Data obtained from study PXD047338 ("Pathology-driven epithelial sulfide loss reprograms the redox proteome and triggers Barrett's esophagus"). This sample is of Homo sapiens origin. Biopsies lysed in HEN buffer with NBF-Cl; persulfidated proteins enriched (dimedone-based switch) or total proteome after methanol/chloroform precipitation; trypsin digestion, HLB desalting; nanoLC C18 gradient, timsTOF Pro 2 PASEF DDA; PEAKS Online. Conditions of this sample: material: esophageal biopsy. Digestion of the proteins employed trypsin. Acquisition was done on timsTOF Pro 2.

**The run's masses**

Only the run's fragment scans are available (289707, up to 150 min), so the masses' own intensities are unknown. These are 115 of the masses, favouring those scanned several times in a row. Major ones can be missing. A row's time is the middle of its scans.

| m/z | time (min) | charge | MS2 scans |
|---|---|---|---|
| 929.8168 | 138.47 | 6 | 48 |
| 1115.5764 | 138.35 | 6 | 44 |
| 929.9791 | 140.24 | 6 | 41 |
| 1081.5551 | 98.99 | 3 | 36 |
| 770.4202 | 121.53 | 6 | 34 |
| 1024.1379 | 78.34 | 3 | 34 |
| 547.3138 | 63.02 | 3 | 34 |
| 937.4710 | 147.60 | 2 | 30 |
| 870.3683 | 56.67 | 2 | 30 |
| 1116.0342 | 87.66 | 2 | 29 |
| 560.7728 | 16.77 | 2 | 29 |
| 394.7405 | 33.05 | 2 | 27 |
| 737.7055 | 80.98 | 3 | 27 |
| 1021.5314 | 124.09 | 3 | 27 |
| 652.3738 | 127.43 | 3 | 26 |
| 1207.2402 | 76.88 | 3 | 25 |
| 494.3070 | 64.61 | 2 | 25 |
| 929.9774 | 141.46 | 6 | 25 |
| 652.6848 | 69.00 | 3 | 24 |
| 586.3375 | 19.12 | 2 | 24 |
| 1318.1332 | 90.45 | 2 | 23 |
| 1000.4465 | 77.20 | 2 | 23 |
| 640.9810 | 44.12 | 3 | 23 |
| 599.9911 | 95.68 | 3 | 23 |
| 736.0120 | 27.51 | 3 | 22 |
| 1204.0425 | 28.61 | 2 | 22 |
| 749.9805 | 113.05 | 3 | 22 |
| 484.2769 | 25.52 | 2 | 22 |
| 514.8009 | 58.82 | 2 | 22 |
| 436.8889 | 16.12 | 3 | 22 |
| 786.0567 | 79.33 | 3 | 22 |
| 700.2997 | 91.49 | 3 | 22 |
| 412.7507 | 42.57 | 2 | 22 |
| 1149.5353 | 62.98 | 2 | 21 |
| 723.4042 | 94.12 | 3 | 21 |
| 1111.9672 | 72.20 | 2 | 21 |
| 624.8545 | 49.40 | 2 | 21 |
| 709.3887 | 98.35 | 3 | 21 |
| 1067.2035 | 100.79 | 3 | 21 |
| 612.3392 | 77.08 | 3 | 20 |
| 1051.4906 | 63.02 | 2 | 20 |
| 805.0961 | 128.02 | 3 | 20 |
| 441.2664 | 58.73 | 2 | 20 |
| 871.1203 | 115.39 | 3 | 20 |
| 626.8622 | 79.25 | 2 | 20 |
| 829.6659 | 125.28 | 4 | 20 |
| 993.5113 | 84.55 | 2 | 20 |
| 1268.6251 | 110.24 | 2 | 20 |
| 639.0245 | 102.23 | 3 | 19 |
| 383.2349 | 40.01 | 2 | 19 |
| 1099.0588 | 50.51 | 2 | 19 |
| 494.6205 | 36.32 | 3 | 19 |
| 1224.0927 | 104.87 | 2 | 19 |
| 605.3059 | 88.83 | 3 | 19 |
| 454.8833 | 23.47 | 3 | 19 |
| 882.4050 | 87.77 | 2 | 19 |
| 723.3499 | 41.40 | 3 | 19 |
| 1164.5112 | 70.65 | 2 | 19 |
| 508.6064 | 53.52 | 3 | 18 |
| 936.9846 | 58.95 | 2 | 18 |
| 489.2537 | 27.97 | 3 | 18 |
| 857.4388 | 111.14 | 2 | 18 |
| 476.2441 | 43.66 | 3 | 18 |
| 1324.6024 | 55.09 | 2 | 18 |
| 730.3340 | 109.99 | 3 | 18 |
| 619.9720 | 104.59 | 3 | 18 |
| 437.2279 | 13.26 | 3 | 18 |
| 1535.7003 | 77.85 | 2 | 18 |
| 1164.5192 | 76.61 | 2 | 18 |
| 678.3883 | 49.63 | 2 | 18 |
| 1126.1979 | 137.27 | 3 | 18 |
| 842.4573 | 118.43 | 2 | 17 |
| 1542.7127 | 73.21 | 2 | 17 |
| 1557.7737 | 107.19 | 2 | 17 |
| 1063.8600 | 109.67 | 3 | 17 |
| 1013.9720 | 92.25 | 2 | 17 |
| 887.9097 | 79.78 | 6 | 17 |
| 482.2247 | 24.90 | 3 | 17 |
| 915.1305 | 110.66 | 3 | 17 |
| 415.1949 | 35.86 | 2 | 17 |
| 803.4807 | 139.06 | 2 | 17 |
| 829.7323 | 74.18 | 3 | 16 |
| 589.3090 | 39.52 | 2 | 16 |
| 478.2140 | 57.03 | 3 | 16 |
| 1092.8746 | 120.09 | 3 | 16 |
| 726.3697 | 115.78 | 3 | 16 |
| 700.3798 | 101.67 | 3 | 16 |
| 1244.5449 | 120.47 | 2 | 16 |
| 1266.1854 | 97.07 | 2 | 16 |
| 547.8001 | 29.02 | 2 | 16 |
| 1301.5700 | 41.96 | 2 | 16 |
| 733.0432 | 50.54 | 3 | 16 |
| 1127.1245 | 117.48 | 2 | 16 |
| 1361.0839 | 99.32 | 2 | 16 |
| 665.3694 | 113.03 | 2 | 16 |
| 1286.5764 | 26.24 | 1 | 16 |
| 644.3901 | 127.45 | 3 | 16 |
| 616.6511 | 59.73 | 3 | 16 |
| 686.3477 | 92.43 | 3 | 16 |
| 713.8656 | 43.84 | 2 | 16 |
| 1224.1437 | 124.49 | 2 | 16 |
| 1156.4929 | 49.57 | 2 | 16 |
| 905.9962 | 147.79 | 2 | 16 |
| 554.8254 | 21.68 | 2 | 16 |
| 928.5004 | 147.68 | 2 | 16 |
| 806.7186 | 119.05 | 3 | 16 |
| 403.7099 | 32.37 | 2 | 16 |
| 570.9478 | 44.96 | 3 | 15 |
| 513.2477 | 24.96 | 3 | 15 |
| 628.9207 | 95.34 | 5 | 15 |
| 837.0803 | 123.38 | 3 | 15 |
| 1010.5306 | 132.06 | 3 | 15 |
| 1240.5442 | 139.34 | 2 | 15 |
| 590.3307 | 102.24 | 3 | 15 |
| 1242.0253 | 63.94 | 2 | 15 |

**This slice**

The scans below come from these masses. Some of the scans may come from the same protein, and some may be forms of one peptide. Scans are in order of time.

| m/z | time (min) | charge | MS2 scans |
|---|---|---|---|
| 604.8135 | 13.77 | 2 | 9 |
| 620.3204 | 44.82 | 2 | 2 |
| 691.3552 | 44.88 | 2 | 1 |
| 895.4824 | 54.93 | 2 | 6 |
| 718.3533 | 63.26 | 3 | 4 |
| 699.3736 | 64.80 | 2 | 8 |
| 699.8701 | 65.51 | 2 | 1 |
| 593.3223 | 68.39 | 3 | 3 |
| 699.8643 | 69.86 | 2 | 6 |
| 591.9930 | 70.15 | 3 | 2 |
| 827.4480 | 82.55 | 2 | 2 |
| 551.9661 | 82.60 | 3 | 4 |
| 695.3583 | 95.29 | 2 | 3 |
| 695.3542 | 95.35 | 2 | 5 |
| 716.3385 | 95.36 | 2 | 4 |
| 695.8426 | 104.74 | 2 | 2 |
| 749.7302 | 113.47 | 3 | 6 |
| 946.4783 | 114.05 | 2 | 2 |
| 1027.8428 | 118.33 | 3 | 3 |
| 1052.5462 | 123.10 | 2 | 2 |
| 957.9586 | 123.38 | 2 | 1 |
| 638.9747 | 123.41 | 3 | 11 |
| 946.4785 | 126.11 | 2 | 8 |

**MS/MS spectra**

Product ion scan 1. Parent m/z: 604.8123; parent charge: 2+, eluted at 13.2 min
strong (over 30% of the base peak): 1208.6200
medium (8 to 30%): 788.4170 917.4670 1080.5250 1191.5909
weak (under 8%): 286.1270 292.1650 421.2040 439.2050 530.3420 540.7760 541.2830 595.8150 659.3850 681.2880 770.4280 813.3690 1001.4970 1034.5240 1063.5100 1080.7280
Explained peaks: none made
Sequence: unassigned

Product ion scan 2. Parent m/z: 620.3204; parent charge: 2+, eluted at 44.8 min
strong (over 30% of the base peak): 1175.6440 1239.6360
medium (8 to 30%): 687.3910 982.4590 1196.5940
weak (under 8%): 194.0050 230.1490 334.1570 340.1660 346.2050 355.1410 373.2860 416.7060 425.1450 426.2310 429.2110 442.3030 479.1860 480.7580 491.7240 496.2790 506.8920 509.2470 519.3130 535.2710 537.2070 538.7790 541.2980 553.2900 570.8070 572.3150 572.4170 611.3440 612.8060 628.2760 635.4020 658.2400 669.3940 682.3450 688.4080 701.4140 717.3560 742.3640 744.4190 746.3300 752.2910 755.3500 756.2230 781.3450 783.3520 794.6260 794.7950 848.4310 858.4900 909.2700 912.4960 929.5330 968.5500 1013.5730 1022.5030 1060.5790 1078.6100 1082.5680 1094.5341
Explained peaks:
  346.2050 y3
  425.1450 b3
  669.3940 y6-H2O
  687.3910 y6
  781.3450 b6
  912.4960 y8-NH3
  929.5330 y8
  1239.6360 parent
Sequence: YM[Oxidation]NKVELQAK 85%
From: Keratin, type II cytoskeletal 6A (KRT6A, P02538) (or a close relative), a common contaminant

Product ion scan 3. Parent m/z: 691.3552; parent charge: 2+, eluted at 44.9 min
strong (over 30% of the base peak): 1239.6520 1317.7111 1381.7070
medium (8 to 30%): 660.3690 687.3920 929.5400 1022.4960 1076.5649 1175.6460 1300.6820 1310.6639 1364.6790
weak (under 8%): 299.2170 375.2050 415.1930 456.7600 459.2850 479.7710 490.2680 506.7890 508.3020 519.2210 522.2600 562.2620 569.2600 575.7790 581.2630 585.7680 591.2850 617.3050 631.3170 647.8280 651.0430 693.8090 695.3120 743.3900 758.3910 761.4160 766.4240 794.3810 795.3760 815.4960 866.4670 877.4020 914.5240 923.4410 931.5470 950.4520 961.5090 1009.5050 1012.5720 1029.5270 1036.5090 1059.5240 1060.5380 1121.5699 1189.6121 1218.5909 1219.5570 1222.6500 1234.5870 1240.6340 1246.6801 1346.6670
Explained peaks:
  456.7600 y8-NH3^2
  459.2850 y4
  631.3170 b6-CH4SO
  687.3920 y6
  695.3120 b6
  794.3810 b7
  815.4960 y7
  923.4410 b8
  929.5400 y8
  1012.5720 y9-CH4SO
  1036.5090 b9
  1059.5240 y9-NH3
  1076.5649 y9
  1218.5909 b11-NH3
  1239.6520 y10
  1310.6639 y11
  1381.7070 parent
Sequence: AAYM[Oxidation]NKVELQAK 99%
From: Keratin, type II cytoskeletal 6A (KRT6A, P02538) (or a close relative), a common contaminant

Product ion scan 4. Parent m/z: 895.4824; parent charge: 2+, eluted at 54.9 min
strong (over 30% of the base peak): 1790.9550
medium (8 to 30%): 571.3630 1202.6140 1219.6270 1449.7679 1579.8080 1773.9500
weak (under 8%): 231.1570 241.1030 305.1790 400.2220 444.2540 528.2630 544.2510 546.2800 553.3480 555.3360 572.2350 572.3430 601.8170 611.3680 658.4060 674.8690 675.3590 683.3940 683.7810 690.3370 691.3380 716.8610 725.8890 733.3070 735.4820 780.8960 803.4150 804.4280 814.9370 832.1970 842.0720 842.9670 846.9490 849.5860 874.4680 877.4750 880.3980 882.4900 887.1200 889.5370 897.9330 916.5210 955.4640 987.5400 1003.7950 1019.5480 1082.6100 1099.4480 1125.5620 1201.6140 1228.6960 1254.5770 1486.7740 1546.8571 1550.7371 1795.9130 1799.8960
Explained peaks:
  305.1790 y3
  601.8170 y10-NH3^2
  690.3370 y6
  780.8960 y13-NH3^2
  803.4150 y7
  874.4680 b7
  916.5210 y8
  987.5400 b8
  1082.6100 b9-H2O
  1201.6140 y10-H2O
  1202.6140 y10-NH3
  1219.6270 y10
  1228.6960 b10
Sequence: VLETKW[Oxidation]TLLQEQGTK 40%
From: Keratin, type II cytoskeletal 6A (KRT6A, P02538) (or a close relative), a common contaminant, if the peptide is right

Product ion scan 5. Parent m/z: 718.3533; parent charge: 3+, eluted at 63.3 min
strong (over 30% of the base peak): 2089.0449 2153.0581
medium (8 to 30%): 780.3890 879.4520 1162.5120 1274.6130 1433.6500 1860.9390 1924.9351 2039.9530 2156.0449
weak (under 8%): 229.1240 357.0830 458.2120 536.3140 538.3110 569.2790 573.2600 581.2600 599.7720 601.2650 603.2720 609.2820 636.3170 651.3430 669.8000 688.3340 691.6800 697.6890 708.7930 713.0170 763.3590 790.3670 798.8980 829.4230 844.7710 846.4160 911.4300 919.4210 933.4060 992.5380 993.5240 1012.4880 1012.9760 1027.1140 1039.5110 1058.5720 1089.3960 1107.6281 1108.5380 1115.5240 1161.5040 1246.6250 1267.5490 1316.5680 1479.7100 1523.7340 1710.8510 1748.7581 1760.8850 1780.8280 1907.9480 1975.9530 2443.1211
Explained peaks:
  536.3140 y4
  581.2600 b10^2
  651.3430 y5
  763.3590 y6-NH3
  780.3890 y6
  846.4160 y14-NH3^2
  879.4520 y7
  992.5380 y8
  1161.5040 b10
  1274.6130 b11
  1860.9390 y16-CH4SO
  1924.9351 y16
  1975.9530 y17-CH4SO
  2039.9530 y17
Sequence: LDSELRGM[Oxidation]QDLVEDFKNK 90%
From: Keratin, type II cytoskeletal 6A (KRT6A, P02538) (or a close relative), a common contaminant

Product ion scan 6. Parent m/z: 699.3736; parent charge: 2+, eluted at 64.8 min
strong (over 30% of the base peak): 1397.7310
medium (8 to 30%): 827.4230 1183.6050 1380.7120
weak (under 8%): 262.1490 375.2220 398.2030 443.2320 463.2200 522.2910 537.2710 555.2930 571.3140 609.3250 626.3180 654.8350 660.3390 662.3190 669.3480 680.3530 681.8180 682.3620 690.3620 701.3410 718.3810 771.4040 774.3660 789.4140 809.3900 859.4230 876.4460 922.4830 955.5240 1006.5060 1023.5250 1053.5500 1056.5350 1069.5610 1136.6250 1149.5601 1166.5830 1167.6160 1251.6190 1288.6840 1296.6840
Explained peaks:
  375.2220 y3
  443.2320 b4
  522.2910 y4
  571.3140 b5
  609.3250 y5
  626.3180 b11^2
  680.3530 y6
  690.3620 parent-H2O^2
  718.3810 b6
  771.4040 b7-H2O
  789.4140 b7
  827.4230 y7
  859.4230 b8-NH3
  876.4460 b8
  955.5240 y8
  1006.5060 b9-NH3
  1023.5250 b9
  1069.5610 y9
  1136.6250 b10
  1166.5830 y10-NH3
  1183.6050 y10
  1251.6190 b11
  1296.6840 y11
  1397.7310 parent
Sequence: TLNNKFASFIDK 99%
From: Keratin, type II cytoskeletal 6A (KRT6A, P02538) (or a close relative), a common contaminant

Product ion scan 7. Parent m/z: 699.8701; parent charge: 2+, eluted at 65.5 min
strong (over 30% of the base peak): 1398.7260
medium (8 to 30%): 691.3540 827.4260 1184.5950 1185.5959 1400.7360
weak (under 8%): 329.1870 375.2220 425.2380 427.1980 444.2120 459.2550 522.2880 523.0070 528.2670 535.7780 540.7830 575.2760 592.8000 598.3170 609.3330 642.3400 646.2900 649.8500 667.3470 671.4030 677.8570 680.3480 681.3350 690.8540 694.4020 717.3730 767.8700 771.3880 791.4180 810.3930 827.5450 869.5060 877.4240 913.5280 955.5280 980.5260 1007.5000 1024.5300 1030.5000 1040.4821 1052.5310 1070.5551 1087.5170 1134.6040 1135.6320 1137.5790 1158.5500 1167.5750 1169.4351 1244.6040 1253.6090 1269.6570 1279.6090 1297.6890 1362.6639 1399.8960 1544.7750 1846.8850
Relative to scan 6, the neutral mass is about 0.99 Da heavier. Recurring here: scan 6's y3, y4, y5, y6, y7 and y8. Shifted by that mass: that scan's b8 to 877.4240, b9 to 1024.5300, y9 to 1070.5551, y10 to 1184.5950, y11 to 1297.6890.
Explained peaks:
  329.1870 b3
  375.2220 y3
  444.2120 b4
  522.2880 y4
  535.7780 y9^2
  592.8000 y10^2
  609.3330 y5
  680.3480 y6
  690.8540 parent-H2O^2
  691.3540 parent-NH3^2
  810.3930 y7-NH3
  827.4260 y7
  877.4240 b8
  955.5280 y8
  1007.5000 b9-NH3
  1024.5300 b9
  1052.5310 y9-H2O
  1070.5551 y9
  1137.5790 b10
  1167.5750 y10-NH3
  1184.5950 y10
  1185.5959 y10 isotope
  1297.6890 y11
  1398.7260 parent
Sequence: TLNN[Deamidated]KFASFIDK 99%
From: Keratin, type II cytoskeletal 6A (KRT6A, P02538) (or a close relative), a common contaminant

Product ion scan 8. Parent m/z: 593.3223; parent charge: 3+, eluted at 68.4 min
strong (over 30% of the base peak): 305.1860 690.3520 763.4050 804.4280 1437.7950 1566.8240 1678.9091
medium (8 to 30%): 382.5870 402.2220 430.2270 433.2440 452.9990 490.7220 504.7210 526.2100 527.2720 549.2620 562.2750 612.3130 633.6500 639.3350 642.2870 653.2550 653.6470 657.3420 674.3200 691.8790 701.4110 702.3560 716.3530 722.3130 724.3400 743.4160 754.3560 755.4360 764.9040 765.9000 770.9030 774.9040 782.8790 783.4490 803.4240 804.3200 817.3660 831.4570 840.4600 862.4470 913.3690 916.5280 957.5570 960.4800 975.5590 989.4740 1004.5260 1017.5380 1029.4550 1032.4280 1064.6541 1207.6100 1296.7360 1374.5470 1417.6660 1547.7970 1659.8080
Explained peaks:
  305.1860 y3
  402.2220 y7^2
  433.2440 y4
  562.2750 y5
  690.3520 y6
  743.4160 b6-H2O
  765.9000 b13^2
  774.9040 y13-NH3^2
  803.4240 y7
  831.4570 y14-NH3^2
  916.5280 y8
  957.5570 b8-H2O
  975.5590 b8
  1017.5380 y9
  1207.6100 y10
  1547.7970 y13-H2O
  1678.9091 y14
Sequence: VLETKW[Trp->Kynurenin]TLLQEQGTK 75%
From: Keratin, type II cytoskeletal 6A (KRT6A, P02538) (or a close relative), a common contaminant, if the peptide is right

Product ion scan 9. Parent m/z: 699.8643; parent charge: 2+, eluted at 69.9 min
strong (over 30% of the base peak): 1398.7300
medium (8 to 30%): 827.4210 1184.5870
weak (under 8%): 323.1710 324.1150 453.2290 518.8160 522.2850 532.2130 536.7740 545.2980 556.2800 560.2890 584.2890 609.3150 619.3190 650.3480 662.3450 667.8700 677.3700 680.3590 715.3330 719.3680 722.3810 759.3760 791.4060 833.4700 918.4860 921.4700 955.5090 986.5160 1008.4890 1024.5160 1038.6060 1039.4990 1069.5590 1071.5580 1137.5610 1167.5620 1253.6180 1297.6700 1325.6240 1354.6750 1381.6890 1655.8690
Same precursor as scan 7, but 4 min later. A modification may sit on another residue here, which would move the fragments between the two sites. Shared peaks include that scan's b9, y4, y6, y7, y8, y10 and y11.
Explained peaks:
  522.2850 y4
  560.2890 b10-H2O^2
  584.2890 y10-NH3^2
  609.3150 y5
  662.3450 y6-H2O
  680.3590 y6
  719.3680 b6
  827.4210 y7
  955.5090 y8
  1024.5160 b9
  1069.5590 y9
  1167.5620 y10-NH3
  1184.5870 y10
  1297.6700 y11
Sequence: TLN[Deamidated]NKFASFIDK 95%
From: Keratin, type II cytoskeletal 6A (KRT6A, P02538) (or a close relative), a common contaminant

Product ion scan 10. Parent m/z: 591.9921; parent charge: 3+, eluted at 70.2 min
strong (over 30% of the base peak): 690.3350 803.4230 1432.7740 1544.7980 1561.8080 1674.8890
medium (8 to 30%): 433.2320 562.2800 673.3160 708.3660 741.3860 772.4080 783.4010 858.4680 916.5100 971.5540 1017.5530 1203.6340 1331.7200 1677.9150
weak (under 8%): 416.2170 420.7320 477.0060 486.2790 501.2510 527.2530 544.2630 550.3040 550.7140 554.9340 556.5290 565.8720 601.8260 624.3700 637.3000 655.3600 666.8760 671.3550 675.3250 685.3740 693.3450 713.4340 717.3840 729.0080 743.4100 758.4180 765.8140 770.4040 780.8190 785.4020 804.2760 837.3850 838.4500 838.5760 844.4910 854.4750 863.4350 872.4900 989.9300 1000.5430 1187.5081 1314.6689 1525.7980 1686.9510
Explained peaks:
  416.2170 y4-NH3
  420.7320 b7-H2O^2
  433.2320 y4
  486.2790 b8^2
  544.2630 y5-H2O
  562.2800 y5
  673.3160 y6-NH3
  690.3350 y6
  708.3660 y12-NH3^2
  772.4080 y13-H2O^2
  785.4020 y7-H2O
  803.4230 y7
  858.4680 b7
  916.5100 y8
  971.5540 b8
  1000.5430 y9-NH3
  1017.5530 y9
  1203.6340 y10
  1331.7200 y11
  1432.7740 y12
  1544.7980 y13-NH3
  1561.8080 y13
  1674.8890 y14
Sequence: VLETKWTLLQEQGTK 99%
From: Keratin, type II cytoskeletal 6A (KRT6A, P02538) (or a close relative), a common contaminant

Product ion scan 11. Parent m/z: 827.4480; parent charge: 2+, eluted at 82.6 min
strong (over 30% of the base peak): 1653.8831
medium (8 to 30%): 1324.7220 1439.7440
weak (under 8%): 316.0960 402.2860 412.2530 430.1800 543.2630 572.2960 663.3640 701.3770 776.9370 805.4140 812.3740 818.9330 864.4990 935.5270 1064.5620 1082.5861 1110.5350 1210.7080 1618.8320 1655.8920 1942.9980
Against scan 7, the neutral mass is about 255.16 Da heavier. Shifted by that mass, divided by the ion's charge: scan 7's y5 to 864.4990 (y7 here), y7 to 1082.5861 (y9 here), y8 to 1210.7080 (y10 here), y9^2 to 663.3640 (y11^2 here), y10 to 1439.7440 (y12 here).
Explained peaks:
  402.2860 y3
  572.2960 b5
  663.3640 y11^2
  776.9370 y13^2
  818.9330 parent-NH3^2
  864.4990 y7
  935.5270 y8
  1082.5861 y9
  1210.7080 y10
  1439.7440 y12
Sequence: TLNN[Deamidated]KFASFIDKVR 55% / TLN[Deamidated]NKFASFIDKVR 45%
From: Keratin, type II cytoskeletal 6A (KRT6A, P02538) (or a close relative), a common contaminant

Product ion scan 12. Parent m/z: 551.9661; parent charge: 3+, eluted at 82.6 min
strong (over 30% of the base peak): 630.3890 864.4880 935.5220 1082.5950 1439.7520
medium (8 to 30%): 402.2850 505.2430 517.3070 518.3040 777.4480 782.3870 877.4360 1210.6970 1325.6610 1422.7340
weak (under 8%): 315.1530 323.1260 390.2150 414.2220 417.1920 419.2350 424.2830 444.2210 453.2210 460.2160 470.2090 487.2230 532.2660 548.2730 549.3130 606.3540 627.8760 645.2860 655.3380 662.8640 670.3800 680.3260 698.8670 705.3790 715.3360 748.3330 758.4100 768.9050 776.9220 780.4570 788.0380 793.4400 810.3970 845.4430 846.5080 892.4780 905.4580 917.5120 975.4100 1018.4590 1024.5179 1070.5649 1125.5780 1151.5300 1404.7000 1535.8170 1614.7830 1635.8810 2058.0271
Against scan 7, the neutral mass is about 255.15 Da heavier. Recurring here: scan 7's b8 and b9. Shifted by that mass: that scan's y4 to 777.4480 (y6 here), y5 to 864.4880 (y7 here), y7 to 1082.5950 (y9 here), y8 to 1210.6970 (y10 here), y10 to 1439.7520 (y12 here).
Explained peaks:
  402.2850 y3
  517.3070 y4
  630.3890 y5
  662.8640 y11^2
  776.9220 y13^2
  777.4480 y6
  864.4880 y7
  877.4360 b8
  917.5120 y8-H2O
  935.5220 y8
  1024.5179 b9
  1082.5950 y9
  1210.6970 y10
  1422.7340 y12-NH3
  1439.7520 y12
  1535.8170 y13-NH3
Sequence: TLN[Deamidated]NKFASFIDKVR 95% / TLNN[Deamidated]KFASFIDKVR 5%
From: Keratin, type II cytoskeletal 6A (KRT6A, P02538) (or a close relative), a common contaminant

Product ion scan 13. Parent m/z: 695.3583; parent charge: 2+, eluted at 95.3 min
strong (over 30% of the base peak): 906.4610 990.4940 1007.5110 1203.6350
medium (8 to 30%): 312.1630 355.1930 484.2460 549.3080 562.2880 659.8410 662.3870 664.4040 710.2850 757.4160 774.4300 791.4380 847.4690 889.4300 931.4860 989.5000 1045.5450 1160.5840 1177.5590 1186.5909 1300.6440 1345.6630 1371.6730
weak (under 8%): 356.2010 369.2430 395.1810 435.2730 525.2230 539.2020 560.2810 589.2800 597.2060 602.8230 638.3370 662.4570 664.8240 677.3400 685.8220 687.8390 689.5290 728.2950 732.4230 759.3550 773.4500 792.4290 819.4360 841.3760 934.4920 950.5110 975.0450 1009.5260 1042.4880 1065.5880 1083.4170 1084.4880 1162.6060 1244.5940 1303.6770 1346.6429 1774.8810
Explained peaks:
  435.2730 y3
  484.2460 b5
  549.3080 y4
  659.8410 y11^2
  662.3870 y5
  710.2850 b7-H2O
  791.4380 y6
  889.4300 y7-NH3
  906.4610 y7
  989.5000 y8-H2O
  990.4940 y8-NH3
  1007.5110 y8
  1084.4880 b10-H2O
  1186.5909 y10-NH3
  1203.6350 y10
  1300.6440 y11-H2O
Sequence: ADT[Dehydrated]LTDEINFLR 75% / AD[Dehydrated]TLTDEINFLR 10%
From: Keratin, type II cytoskeletal 6A (KRT6A, P02538) (or a close relative), a common contaminant

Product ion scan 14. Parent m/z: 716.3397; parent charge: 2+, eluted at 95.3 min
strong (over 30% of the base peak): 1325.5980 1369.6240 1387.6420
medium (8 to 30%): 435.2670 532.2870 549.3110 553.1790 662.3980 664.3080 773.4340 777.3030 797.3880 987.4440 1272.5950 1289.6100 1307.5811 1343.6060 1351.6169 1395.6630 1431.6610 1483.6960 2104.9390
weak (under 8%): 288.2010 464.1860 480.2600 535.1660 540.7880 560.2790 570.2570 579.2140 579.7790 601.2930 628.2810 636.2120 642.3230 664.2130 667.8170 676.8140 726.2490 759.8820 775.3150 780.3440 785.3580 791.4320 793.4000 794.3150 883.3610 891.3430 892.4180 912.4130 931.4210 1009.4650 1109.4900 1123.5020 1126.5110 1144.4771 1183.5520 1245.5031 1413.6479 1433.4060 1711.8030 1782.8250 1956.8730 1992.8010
Explained peaks:
  288.2010 y2
  435.2670 y3
  532.2870 y4-NH3
  549.3110 y4
  662.3980 y5
  773.4340 y6-H2O
  791.4320 y6
  883.3610 b8
  912.4130 y7-H2O
  1144.4771 b10
  1343.6060 y11-NH3
  1431.6610 parent
Sequence: ADTLTDEINFLR with an aluminium ion in place of three protons (+23.958 Da); the site is not settled 40%
From: Keratin, type II cytoskeletal 6A (KRT6A, P02538) (or a close relative), a common contaminant, if the peptide is right

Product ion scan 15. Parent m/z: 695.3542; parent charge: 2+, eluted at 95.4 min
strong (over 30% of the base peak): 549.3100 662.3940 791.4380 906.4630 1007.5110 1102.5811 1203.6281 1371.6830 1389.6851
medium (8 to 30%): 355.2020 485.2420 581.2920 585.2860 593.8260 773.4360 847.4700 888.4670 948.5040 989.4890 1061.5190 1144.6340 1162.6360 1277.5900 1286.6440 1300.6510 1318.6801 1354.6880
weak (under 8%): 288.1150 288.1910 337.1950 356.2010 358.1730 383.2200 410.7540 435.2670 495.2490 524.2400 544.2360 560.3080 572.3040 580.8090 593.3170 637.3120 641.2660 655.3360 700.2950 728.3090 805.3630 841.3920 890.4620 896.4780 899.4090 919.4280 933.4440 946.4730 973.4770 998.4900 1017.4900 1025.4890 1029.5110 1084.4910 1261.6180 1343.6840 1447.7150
Explained peaks:
  288.1150 b3
  435.2670 y3
  495.2490 y8^2
  549.3100 y4
  593.3170 y10-H2O^2
  662.3940 y5
  728.3090 b7
  773.4360 y6-H2O
  791.4380 y6
  841.3920 b8
  888.4670 y7-H2O
  906.4630 y7
  989.4890 y8
  1084.4910 b10-H2O
  1102.5811 y9
  1203.6281 y10
  1300.6510 y11-H2O
  1318.6801 y11
  1389.6851 parent
Sequence: ADTLT[Dehydrated]DEINFLR 55% / ADT[Dehydrated]LTDEINFLR 5%
From: Keratin, type II cytoskeletal 6A (KRT6A, P02538) (or a close relative), a common contaminant, if the peptide is right

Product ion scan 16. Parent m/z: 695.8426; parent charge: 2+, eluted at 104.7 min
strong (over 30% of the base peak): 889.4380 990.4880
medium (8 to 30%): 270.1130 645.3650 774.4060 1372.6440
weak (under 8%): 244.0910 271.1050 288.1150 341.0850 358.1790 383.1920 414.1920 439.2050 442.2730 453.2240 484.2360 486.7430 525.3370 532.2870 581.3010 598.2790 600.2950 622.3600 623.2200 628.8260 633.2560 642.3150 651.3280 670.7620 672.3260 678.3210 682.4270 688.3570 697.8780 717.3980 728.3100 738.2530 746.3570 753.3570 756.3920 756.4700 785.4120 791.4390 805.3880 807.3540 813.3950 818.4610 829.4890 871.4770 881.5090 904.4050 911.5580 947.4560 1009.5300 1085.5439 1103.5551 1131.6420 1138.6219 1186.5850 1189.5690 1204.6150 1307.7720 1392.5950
Explained peaks:
  270.1130 b3-H2O
  288.1150 b3
  383.1920 b4-H2O
  484.2360 b5-H2O
  486.7430 y8-H2O^2
  532.2870 y4
  645.3650 y5
  651.3280 y11-H2O^2
  728.3100 b7-H2O
  756.3920 y6-H2O
  774.4060 y6
  889.4380 y7
  990.4880 y8
  1085.5439 y9-H2O
  1103.5551 y9
  1186.5850 y10-H2O
  1204.6150 y10
Sequence: ADTLTDEIN[Ammonia-loss]FLR 70%
From: Keratin, type II cytoskeletal 6A (KRT6A, P02538) (or a close relative), a common contaminant, if the peptide is right

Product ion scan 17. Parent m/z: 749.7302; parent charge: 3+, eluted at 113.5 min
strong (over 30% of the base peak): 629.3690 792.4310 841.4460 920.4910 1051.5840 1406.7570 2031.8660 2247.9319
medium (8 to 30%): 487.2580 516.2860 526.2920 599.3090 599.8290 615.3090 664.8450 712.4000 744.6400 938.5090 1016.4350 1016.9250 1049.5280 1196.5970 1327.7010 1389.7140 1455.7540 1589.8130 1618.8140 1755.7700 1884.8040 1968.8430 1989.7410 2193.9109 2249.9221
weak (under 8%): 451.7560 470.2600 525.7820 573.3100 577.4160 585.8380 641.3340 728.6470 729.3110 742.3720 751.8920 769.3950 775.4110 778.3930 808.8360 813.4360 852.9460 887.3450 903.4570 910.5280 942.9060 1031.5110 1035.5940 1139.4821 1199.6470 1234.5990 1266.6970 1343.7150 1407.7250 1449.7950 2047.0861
Explained peaks:
  516.2860 y4
  526.2920 b9^2
  599.8290 b10^2
  615.3090 internal PLFEQ
  629.3690 y5
  712.4000 b6
  775.4110 y6-NH3
  792.4310 y6
  841.4460 b7
  903.4570 y7-NH3
  920.4910 y7
  938.5090 b8
  1031.5110 y8-H2O
  1049.5280 y8
  1051.5840 b9
  1196.5970 y9
  1327.7010 b11
  1389.7140 y11-NH3
  1455.7540 b12
  1618.8140 b13
  2047.0861 y16
Sequence: TVRQNLEPLFEQYINNLR 99%
From: Keratin, type II cytoskeletal 6A (KRT6A, P02538) (or a close relative), a common contaminant

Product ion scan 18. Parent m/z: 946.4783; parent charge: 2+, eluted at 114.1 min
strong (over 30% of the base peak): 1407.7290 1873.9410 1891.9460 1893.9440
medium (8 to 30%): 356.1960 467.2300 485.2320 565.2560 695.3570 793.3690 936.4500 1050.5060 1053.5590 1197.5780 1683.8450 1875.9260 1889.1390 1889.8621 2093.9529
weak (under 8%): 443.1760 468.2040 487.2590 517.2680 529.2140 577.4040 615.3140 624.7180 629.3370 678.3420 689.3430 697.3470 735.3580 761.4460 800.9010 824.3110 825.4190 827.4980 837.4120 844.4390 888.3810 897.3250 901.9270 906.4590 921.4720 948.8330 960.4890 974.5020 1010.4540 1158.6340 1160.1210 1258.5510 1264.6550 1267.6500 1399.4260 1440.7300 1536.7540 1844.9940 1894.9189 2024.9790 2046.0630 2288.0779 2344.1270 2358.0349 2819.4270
Explained peaks:
  468.2040 b4-NH3
  485.2320 b4
  517.2680 y4
  565.2560 b5-NH3
  678.3420 b6-NH3
  695.3570 y11-H2O^2
  825.4190 y13^2
  921.4720 y7
  1050.5060 y8
  1197.5780 y9
  1407.7290 y11
  1536.7540 y12
  1891.9460 parent
Sequence: QNLEPLFEQYIN[Deamidated]NLR 50% / QNLEPLFEQYINN[Deamidated]LR 45%
From: Keratin, type II cytoskeletal 6A (KRT6A, P02538) (or a close relative), a common contaminant

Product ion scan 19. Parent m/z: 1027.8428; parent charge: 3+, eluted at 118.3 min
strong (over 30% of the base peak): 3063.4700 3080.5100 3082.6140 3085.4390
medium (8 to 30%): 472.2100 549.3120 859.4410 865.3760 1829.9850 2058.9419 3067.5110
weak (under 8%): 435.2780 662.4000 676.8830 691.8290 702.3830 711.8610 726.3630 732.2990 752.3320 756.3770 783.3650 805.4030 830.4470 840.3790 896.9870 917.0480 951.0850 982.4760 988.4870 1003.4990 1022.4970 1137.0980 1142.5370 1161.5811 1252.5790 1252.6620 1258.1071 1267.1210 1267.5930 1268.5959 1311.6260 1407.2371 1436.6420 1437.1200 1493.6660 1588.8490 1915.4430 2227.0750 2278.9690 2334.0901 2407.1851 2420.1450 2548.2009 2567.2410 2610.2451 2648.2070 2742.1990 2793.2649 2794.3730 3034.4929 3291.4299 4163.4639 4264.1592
Explained peaks:
  435.2780 y3
  472.2100 b5
  549.3120 y4
  662.4000 y5
  1252.5790 b11
  1258.1071 b23-H2O^2
  1267.1210 b23^2
  1493.6660 b13
  1588.8490 y14
  1829.9850 y16
  2420.1450 b22
  2794.3730 b25
Sequence: DVDAAYM[Oxidation]NKVELQAKAD[Dehydrated]TLTDEINFLR 10% / DVDAAYM[Oxidation]NKVELQAKADTLTD[Dehydrated]EINFLR 10% / DVDAAYM[Oxidation]NKVELQAKADT[Dehydrated]LTDEINFLR 5% / DVDAAYM[Oxidation]NKVELQAKADTLT[Dehydrated]DEINFLR 5%
From: Keratin, type II cytoskeletal 6A (KRT6A, P02538) (or a close relative), a common contaminant, if the peptide is right

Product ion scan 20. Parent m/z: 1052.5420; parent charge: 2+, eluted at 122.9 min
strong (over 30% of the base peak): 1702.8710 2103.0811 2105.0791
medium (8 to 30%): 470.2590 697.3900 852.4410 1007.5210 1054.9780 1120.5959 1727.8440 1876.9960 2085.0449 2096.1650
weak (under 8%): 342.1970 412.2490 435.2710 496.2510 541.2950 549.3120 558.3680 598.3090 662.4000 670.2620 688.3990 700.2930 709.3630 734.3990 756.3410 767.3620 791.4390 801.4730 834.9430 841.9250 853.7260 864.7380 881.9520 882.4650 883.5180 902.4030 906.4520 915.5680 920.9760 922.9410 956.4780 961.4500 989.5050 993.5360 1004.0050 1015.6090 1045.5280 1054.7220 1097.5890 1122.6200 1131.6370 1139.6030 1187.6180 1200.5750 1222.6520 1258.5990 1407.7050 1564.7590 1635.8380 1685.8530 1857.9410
Explained peaks:
  342.1970 b3
  435.2710 y3
  470.2590 b4
  541.2950 b5
  549.3120 y4
  662.4000 y5
  697.3900 b6
  791.4390 y6
  881.9520 y15^2
  906.4520 y7
  956.4780 b17-H2O^2
  989.5050 y8-H2O
  1007.5210 y8
  1097.5890 b10
  1120.5959 y9
  1407.7050 y12
  1857.9410 y16-H2O
Sequence: VELQAK[Formyl]ADTLTDEINFLR 90%
From: Keratin, type II cytoskeletal 6A (KRT6A, P02538) (or a close relative), a common contaminant

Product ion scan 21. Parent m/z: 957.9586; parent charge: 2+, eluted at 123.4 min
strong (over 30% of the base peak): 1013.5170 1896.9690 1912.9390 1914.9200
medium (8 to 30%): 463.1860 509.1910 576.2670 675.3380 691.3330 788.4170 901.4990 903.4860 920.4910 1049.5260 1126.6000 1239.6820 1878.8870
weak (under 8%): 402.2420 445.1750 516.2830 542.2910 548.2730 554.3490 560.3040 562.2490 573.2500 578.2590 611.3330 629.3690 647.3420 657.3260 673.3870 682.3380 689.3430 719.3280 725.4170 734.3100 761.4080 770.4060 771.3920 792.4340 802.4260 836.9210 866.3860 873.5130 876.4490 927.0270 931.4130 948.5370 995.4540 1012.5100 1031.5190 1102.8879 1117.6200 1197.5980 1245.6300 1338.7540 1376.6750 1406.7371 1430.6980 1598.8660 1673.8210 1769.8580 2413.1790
Against scan 17, this peptide measures about 332.27 Da lighter. Shared peaks include scan 17's y4, y5, y6, y7 and y8. Shifted by that mass: scan 17's b7 to 509.1910 (b4 here), b9 to 719.3280 (b6 here), b11 to 995.4540 (b8 here).
Explained peaks:
  402.2420 y3
  509.1910 b4
  516.2830 y4
  629.3690 y5
  691.3330 a6
  719.3280 b6
  792.4340 y6
  836.9210 y13^2
  866.3860 b7
  920.4910 y7
  995.4540 b8
  1031.5190 y8-H2O
  1049.5260 y8
  1406.7371 y11
  1769.8580 y14-NH3
  1914.9200 parent
Sequence: QNLEPLFEQYINNLR and an aluminium ion in place of three protons (+23.958 Da), position not fixed by the fragments 90%
From: Keratin, type II cytoskeletal 6A (KRT6A, P02538) (or a close relative), a common contaminant

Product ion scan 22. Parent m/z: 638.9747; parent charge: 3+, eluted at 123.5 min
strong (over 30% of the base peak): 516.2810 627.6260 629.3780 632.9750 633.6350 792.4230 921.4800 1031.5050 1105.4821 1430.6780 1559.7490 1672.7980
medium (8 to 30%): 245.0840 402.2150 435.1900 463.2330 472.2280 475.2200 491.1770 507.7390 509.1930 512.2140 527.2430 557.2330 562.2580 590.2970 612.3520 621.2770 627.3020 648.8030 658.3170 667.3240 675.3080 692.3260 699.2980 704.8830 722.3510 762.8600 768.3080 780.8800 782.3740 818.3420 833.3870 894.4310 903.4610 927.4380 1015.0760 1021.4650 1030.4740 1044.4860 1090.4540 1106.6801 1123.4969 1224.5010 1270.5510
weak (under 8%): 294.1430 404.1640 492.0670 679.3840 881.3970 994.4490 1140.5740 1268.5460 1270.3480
The same neutral mass as scan 21, in a different charge state and at about the same time. A modification may sit on another residue here, which would move the fragments between the two sites. Shared peaks include that scan's y4, y5 and y6.
Explained peaks:
  516.2810 y4
  612.3520 y5-NH3
  629.3780 y5
  632.9750 parent-H2O^3
  658.3170 y10-H2O^2
  667.3240 y10^2
  792.4230 y6
  903.4610 y7-NH3
  1105.4821 b9-H2O
  1123.4969 b9
  1268.5460 b10-H2O
  1430.6780 y11
  1559.7490 y12
  1672.7980 y13
Sequence: QNLEPLFEQYINNLR with an aluminium ion in place of three protons (+23.958 Da); the site is not settled 90%
From: Keratin, type II cytoskeletal 6A (KRT6A, P02538) (or a close relative), a common contaminant

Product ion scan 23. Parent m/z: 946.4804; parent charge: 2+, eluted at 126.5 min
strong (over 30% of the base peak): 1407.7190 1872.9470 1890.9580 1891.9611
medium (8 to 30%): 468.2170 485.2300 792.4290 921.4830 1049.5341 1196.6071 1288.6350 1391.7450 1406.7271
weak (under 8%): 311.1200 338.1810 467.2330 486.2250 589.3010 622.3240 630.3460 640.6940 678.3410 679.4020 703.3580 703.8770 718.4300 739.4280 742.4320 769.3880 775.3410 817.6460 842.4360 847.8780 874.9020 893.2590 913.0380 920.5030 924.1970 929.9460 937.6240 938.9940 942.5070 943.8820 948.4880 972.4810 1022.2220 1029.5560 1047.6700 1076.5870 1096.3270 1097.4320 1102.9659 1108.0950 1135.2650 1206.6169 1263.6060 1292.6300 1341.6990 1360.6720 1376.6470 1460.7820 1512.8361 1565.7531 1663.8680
Explained peaks:
  338.1810 b3-H2O
  467.2330 b4-H2O
  468.2170 b4-NH3
  485.2300 b4
  678.3410 b6-NH3
  703.8770 y11^2
  792.4290 y6
  842.4360 b7
  920.5030 y7
  1049.5341 y8
  1196.6071 y9
  1406.7271 y11
  1407.7190 y11 isotope
  1890.9580 parent
  1891.9611 parent isotope
Sequence: QNLEPLFEQYINNLR at M+1 75% / QN[Deamidated]LEPLFEQYINNLR 15%
From: Keratin, type II cytoskeletal 6A (KRT6A, P02538) (or a close relative), a common contaminant

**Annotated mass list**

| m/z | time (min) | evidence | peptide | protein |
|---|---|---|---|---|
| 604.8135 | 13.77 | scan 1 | unknown | - |
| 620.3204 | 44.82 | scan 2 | YM[Oxidation]NKVELQAK | KRT6A (or a close relative), a contaminant |
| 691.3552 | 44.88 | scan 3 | AAYM[Oxidation]NKVELQAK | KRT6A (or a close relative), a contaminant |
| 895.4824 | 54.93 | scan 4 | VLETKW[Oxidation]TLLQEQGTK (only a guess) | KRT6A (or a close relative), a contaminant, if the peptide is right |
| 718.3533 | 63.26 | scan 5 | LDSELRGM[Oxidation]QDLVEDFKNK | KRT6A (or a close relative), a contaminant |
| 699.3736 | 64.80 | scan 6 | TLNNKFASFIDK | KRT6A (or a close relative), a contaminant |
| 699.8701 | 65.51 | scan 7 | TLNN[Deamidated]KFASFIDK | KRT6A (or a close relative), a contaminant |
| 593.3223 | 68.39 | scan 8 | VLETKW[Trp->Kynurenin]TLLQEQGTK (uncertain) | KRT6A (or a close relative), a contaminant, if the peptide is right |
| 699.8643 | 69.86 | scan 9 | TLN[Deamidated]NKFASFIDK | KRT6A (or a close relative), a contaminant |
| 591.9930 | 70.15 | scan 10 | VLETKWTLLQEQGTK | KRT6A (or a close relative), a contaminant |
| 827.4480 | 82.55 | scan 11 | TLNN[Deamidated]KFASFIDKVR (site uncertain) | KRT6A (or a close relative), a contaminant |
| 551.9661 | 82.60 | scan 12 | TLN[Deamidated]NKFASFIDKVR (site uncertain) | KRT6A (or a close relative), a contaminant |
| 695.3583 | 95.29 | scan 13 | ADT[Dehydrated]LTDEINFLR (site uncertain) | KRT6A (or a close relative), a contaminant |
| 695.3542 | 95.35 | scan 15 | ADTLT[Dehydrated]DEINFLR (uncertain) | KRT6A (or a close relative), a contaminant, if the peptide is right |
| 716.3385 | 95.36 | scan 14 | ADTLTDEINFLR with an aluminium ion in place of three protons (+23.958 Da); the site is not settled (only a guess) | KRT6A (or a close relative), a contaminant, if the peptide is right |
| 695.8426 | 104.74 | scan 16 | ADTLTDEIN[Ammonia-loss]FLR (uncertain) | KRT6A (or a close relative), a contaminant, if the peptide is right |
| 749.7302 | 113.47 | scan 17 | TVRQNLEPLFEQYINNLR | KRT6A (or a close relative), a contaminant |
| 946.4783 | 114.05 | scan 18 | QNLEPLFEQYIN[Deamidated]NLR (site uncertain) | KRT6A (or a close relative), a contaminant |
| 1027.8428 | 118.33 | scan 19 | DVDAAYM[Oxidation]NKVELQAKAD[Dehydrated]TLTDEINFLR (only a guess) | KRT6A (or a close relative), a contaminant, if the peptide is right |
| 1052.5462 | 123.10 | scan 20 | VELQAK[Formyl]ADTLTDEINFLR | KRT6A (or a close relative), a contaminant |
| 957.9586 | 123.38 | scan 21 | QNLEPLFEQYINNLR with an aluminium ion in place of three protons (+23.958 Da); the site is not settled | KRT6A (or a close relative), a contaminant |
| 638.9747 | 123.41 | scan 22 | QNLEPLFEQYINNLR + an aluminium ion in place of three protons (+23.958 Da) (site open) | KRT6A (or a close relative), a contaminant |
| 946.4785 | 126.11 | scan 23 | QNLEPLFEQYINNLR at M+1 (modification uncertain) | KRT6A (or a close relative), a contaminant |

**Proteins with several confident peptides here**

- Scans 2, 3, 5, 6, 7, 9, 10, 11, 12, 13, 17, 18, 20, 21, 22 and 23: 10 peptides of Keratin, type II cytoskeletal 6A (KRT6A, P02538), a common contaminant. These scans cover residues 169-182, 190-222, 235-252 and 276-299 of its 564 residues. 8 of the peptides could also come from a close relative. Scans 4, 8, 14, 15, 16 and 19 may belong here too.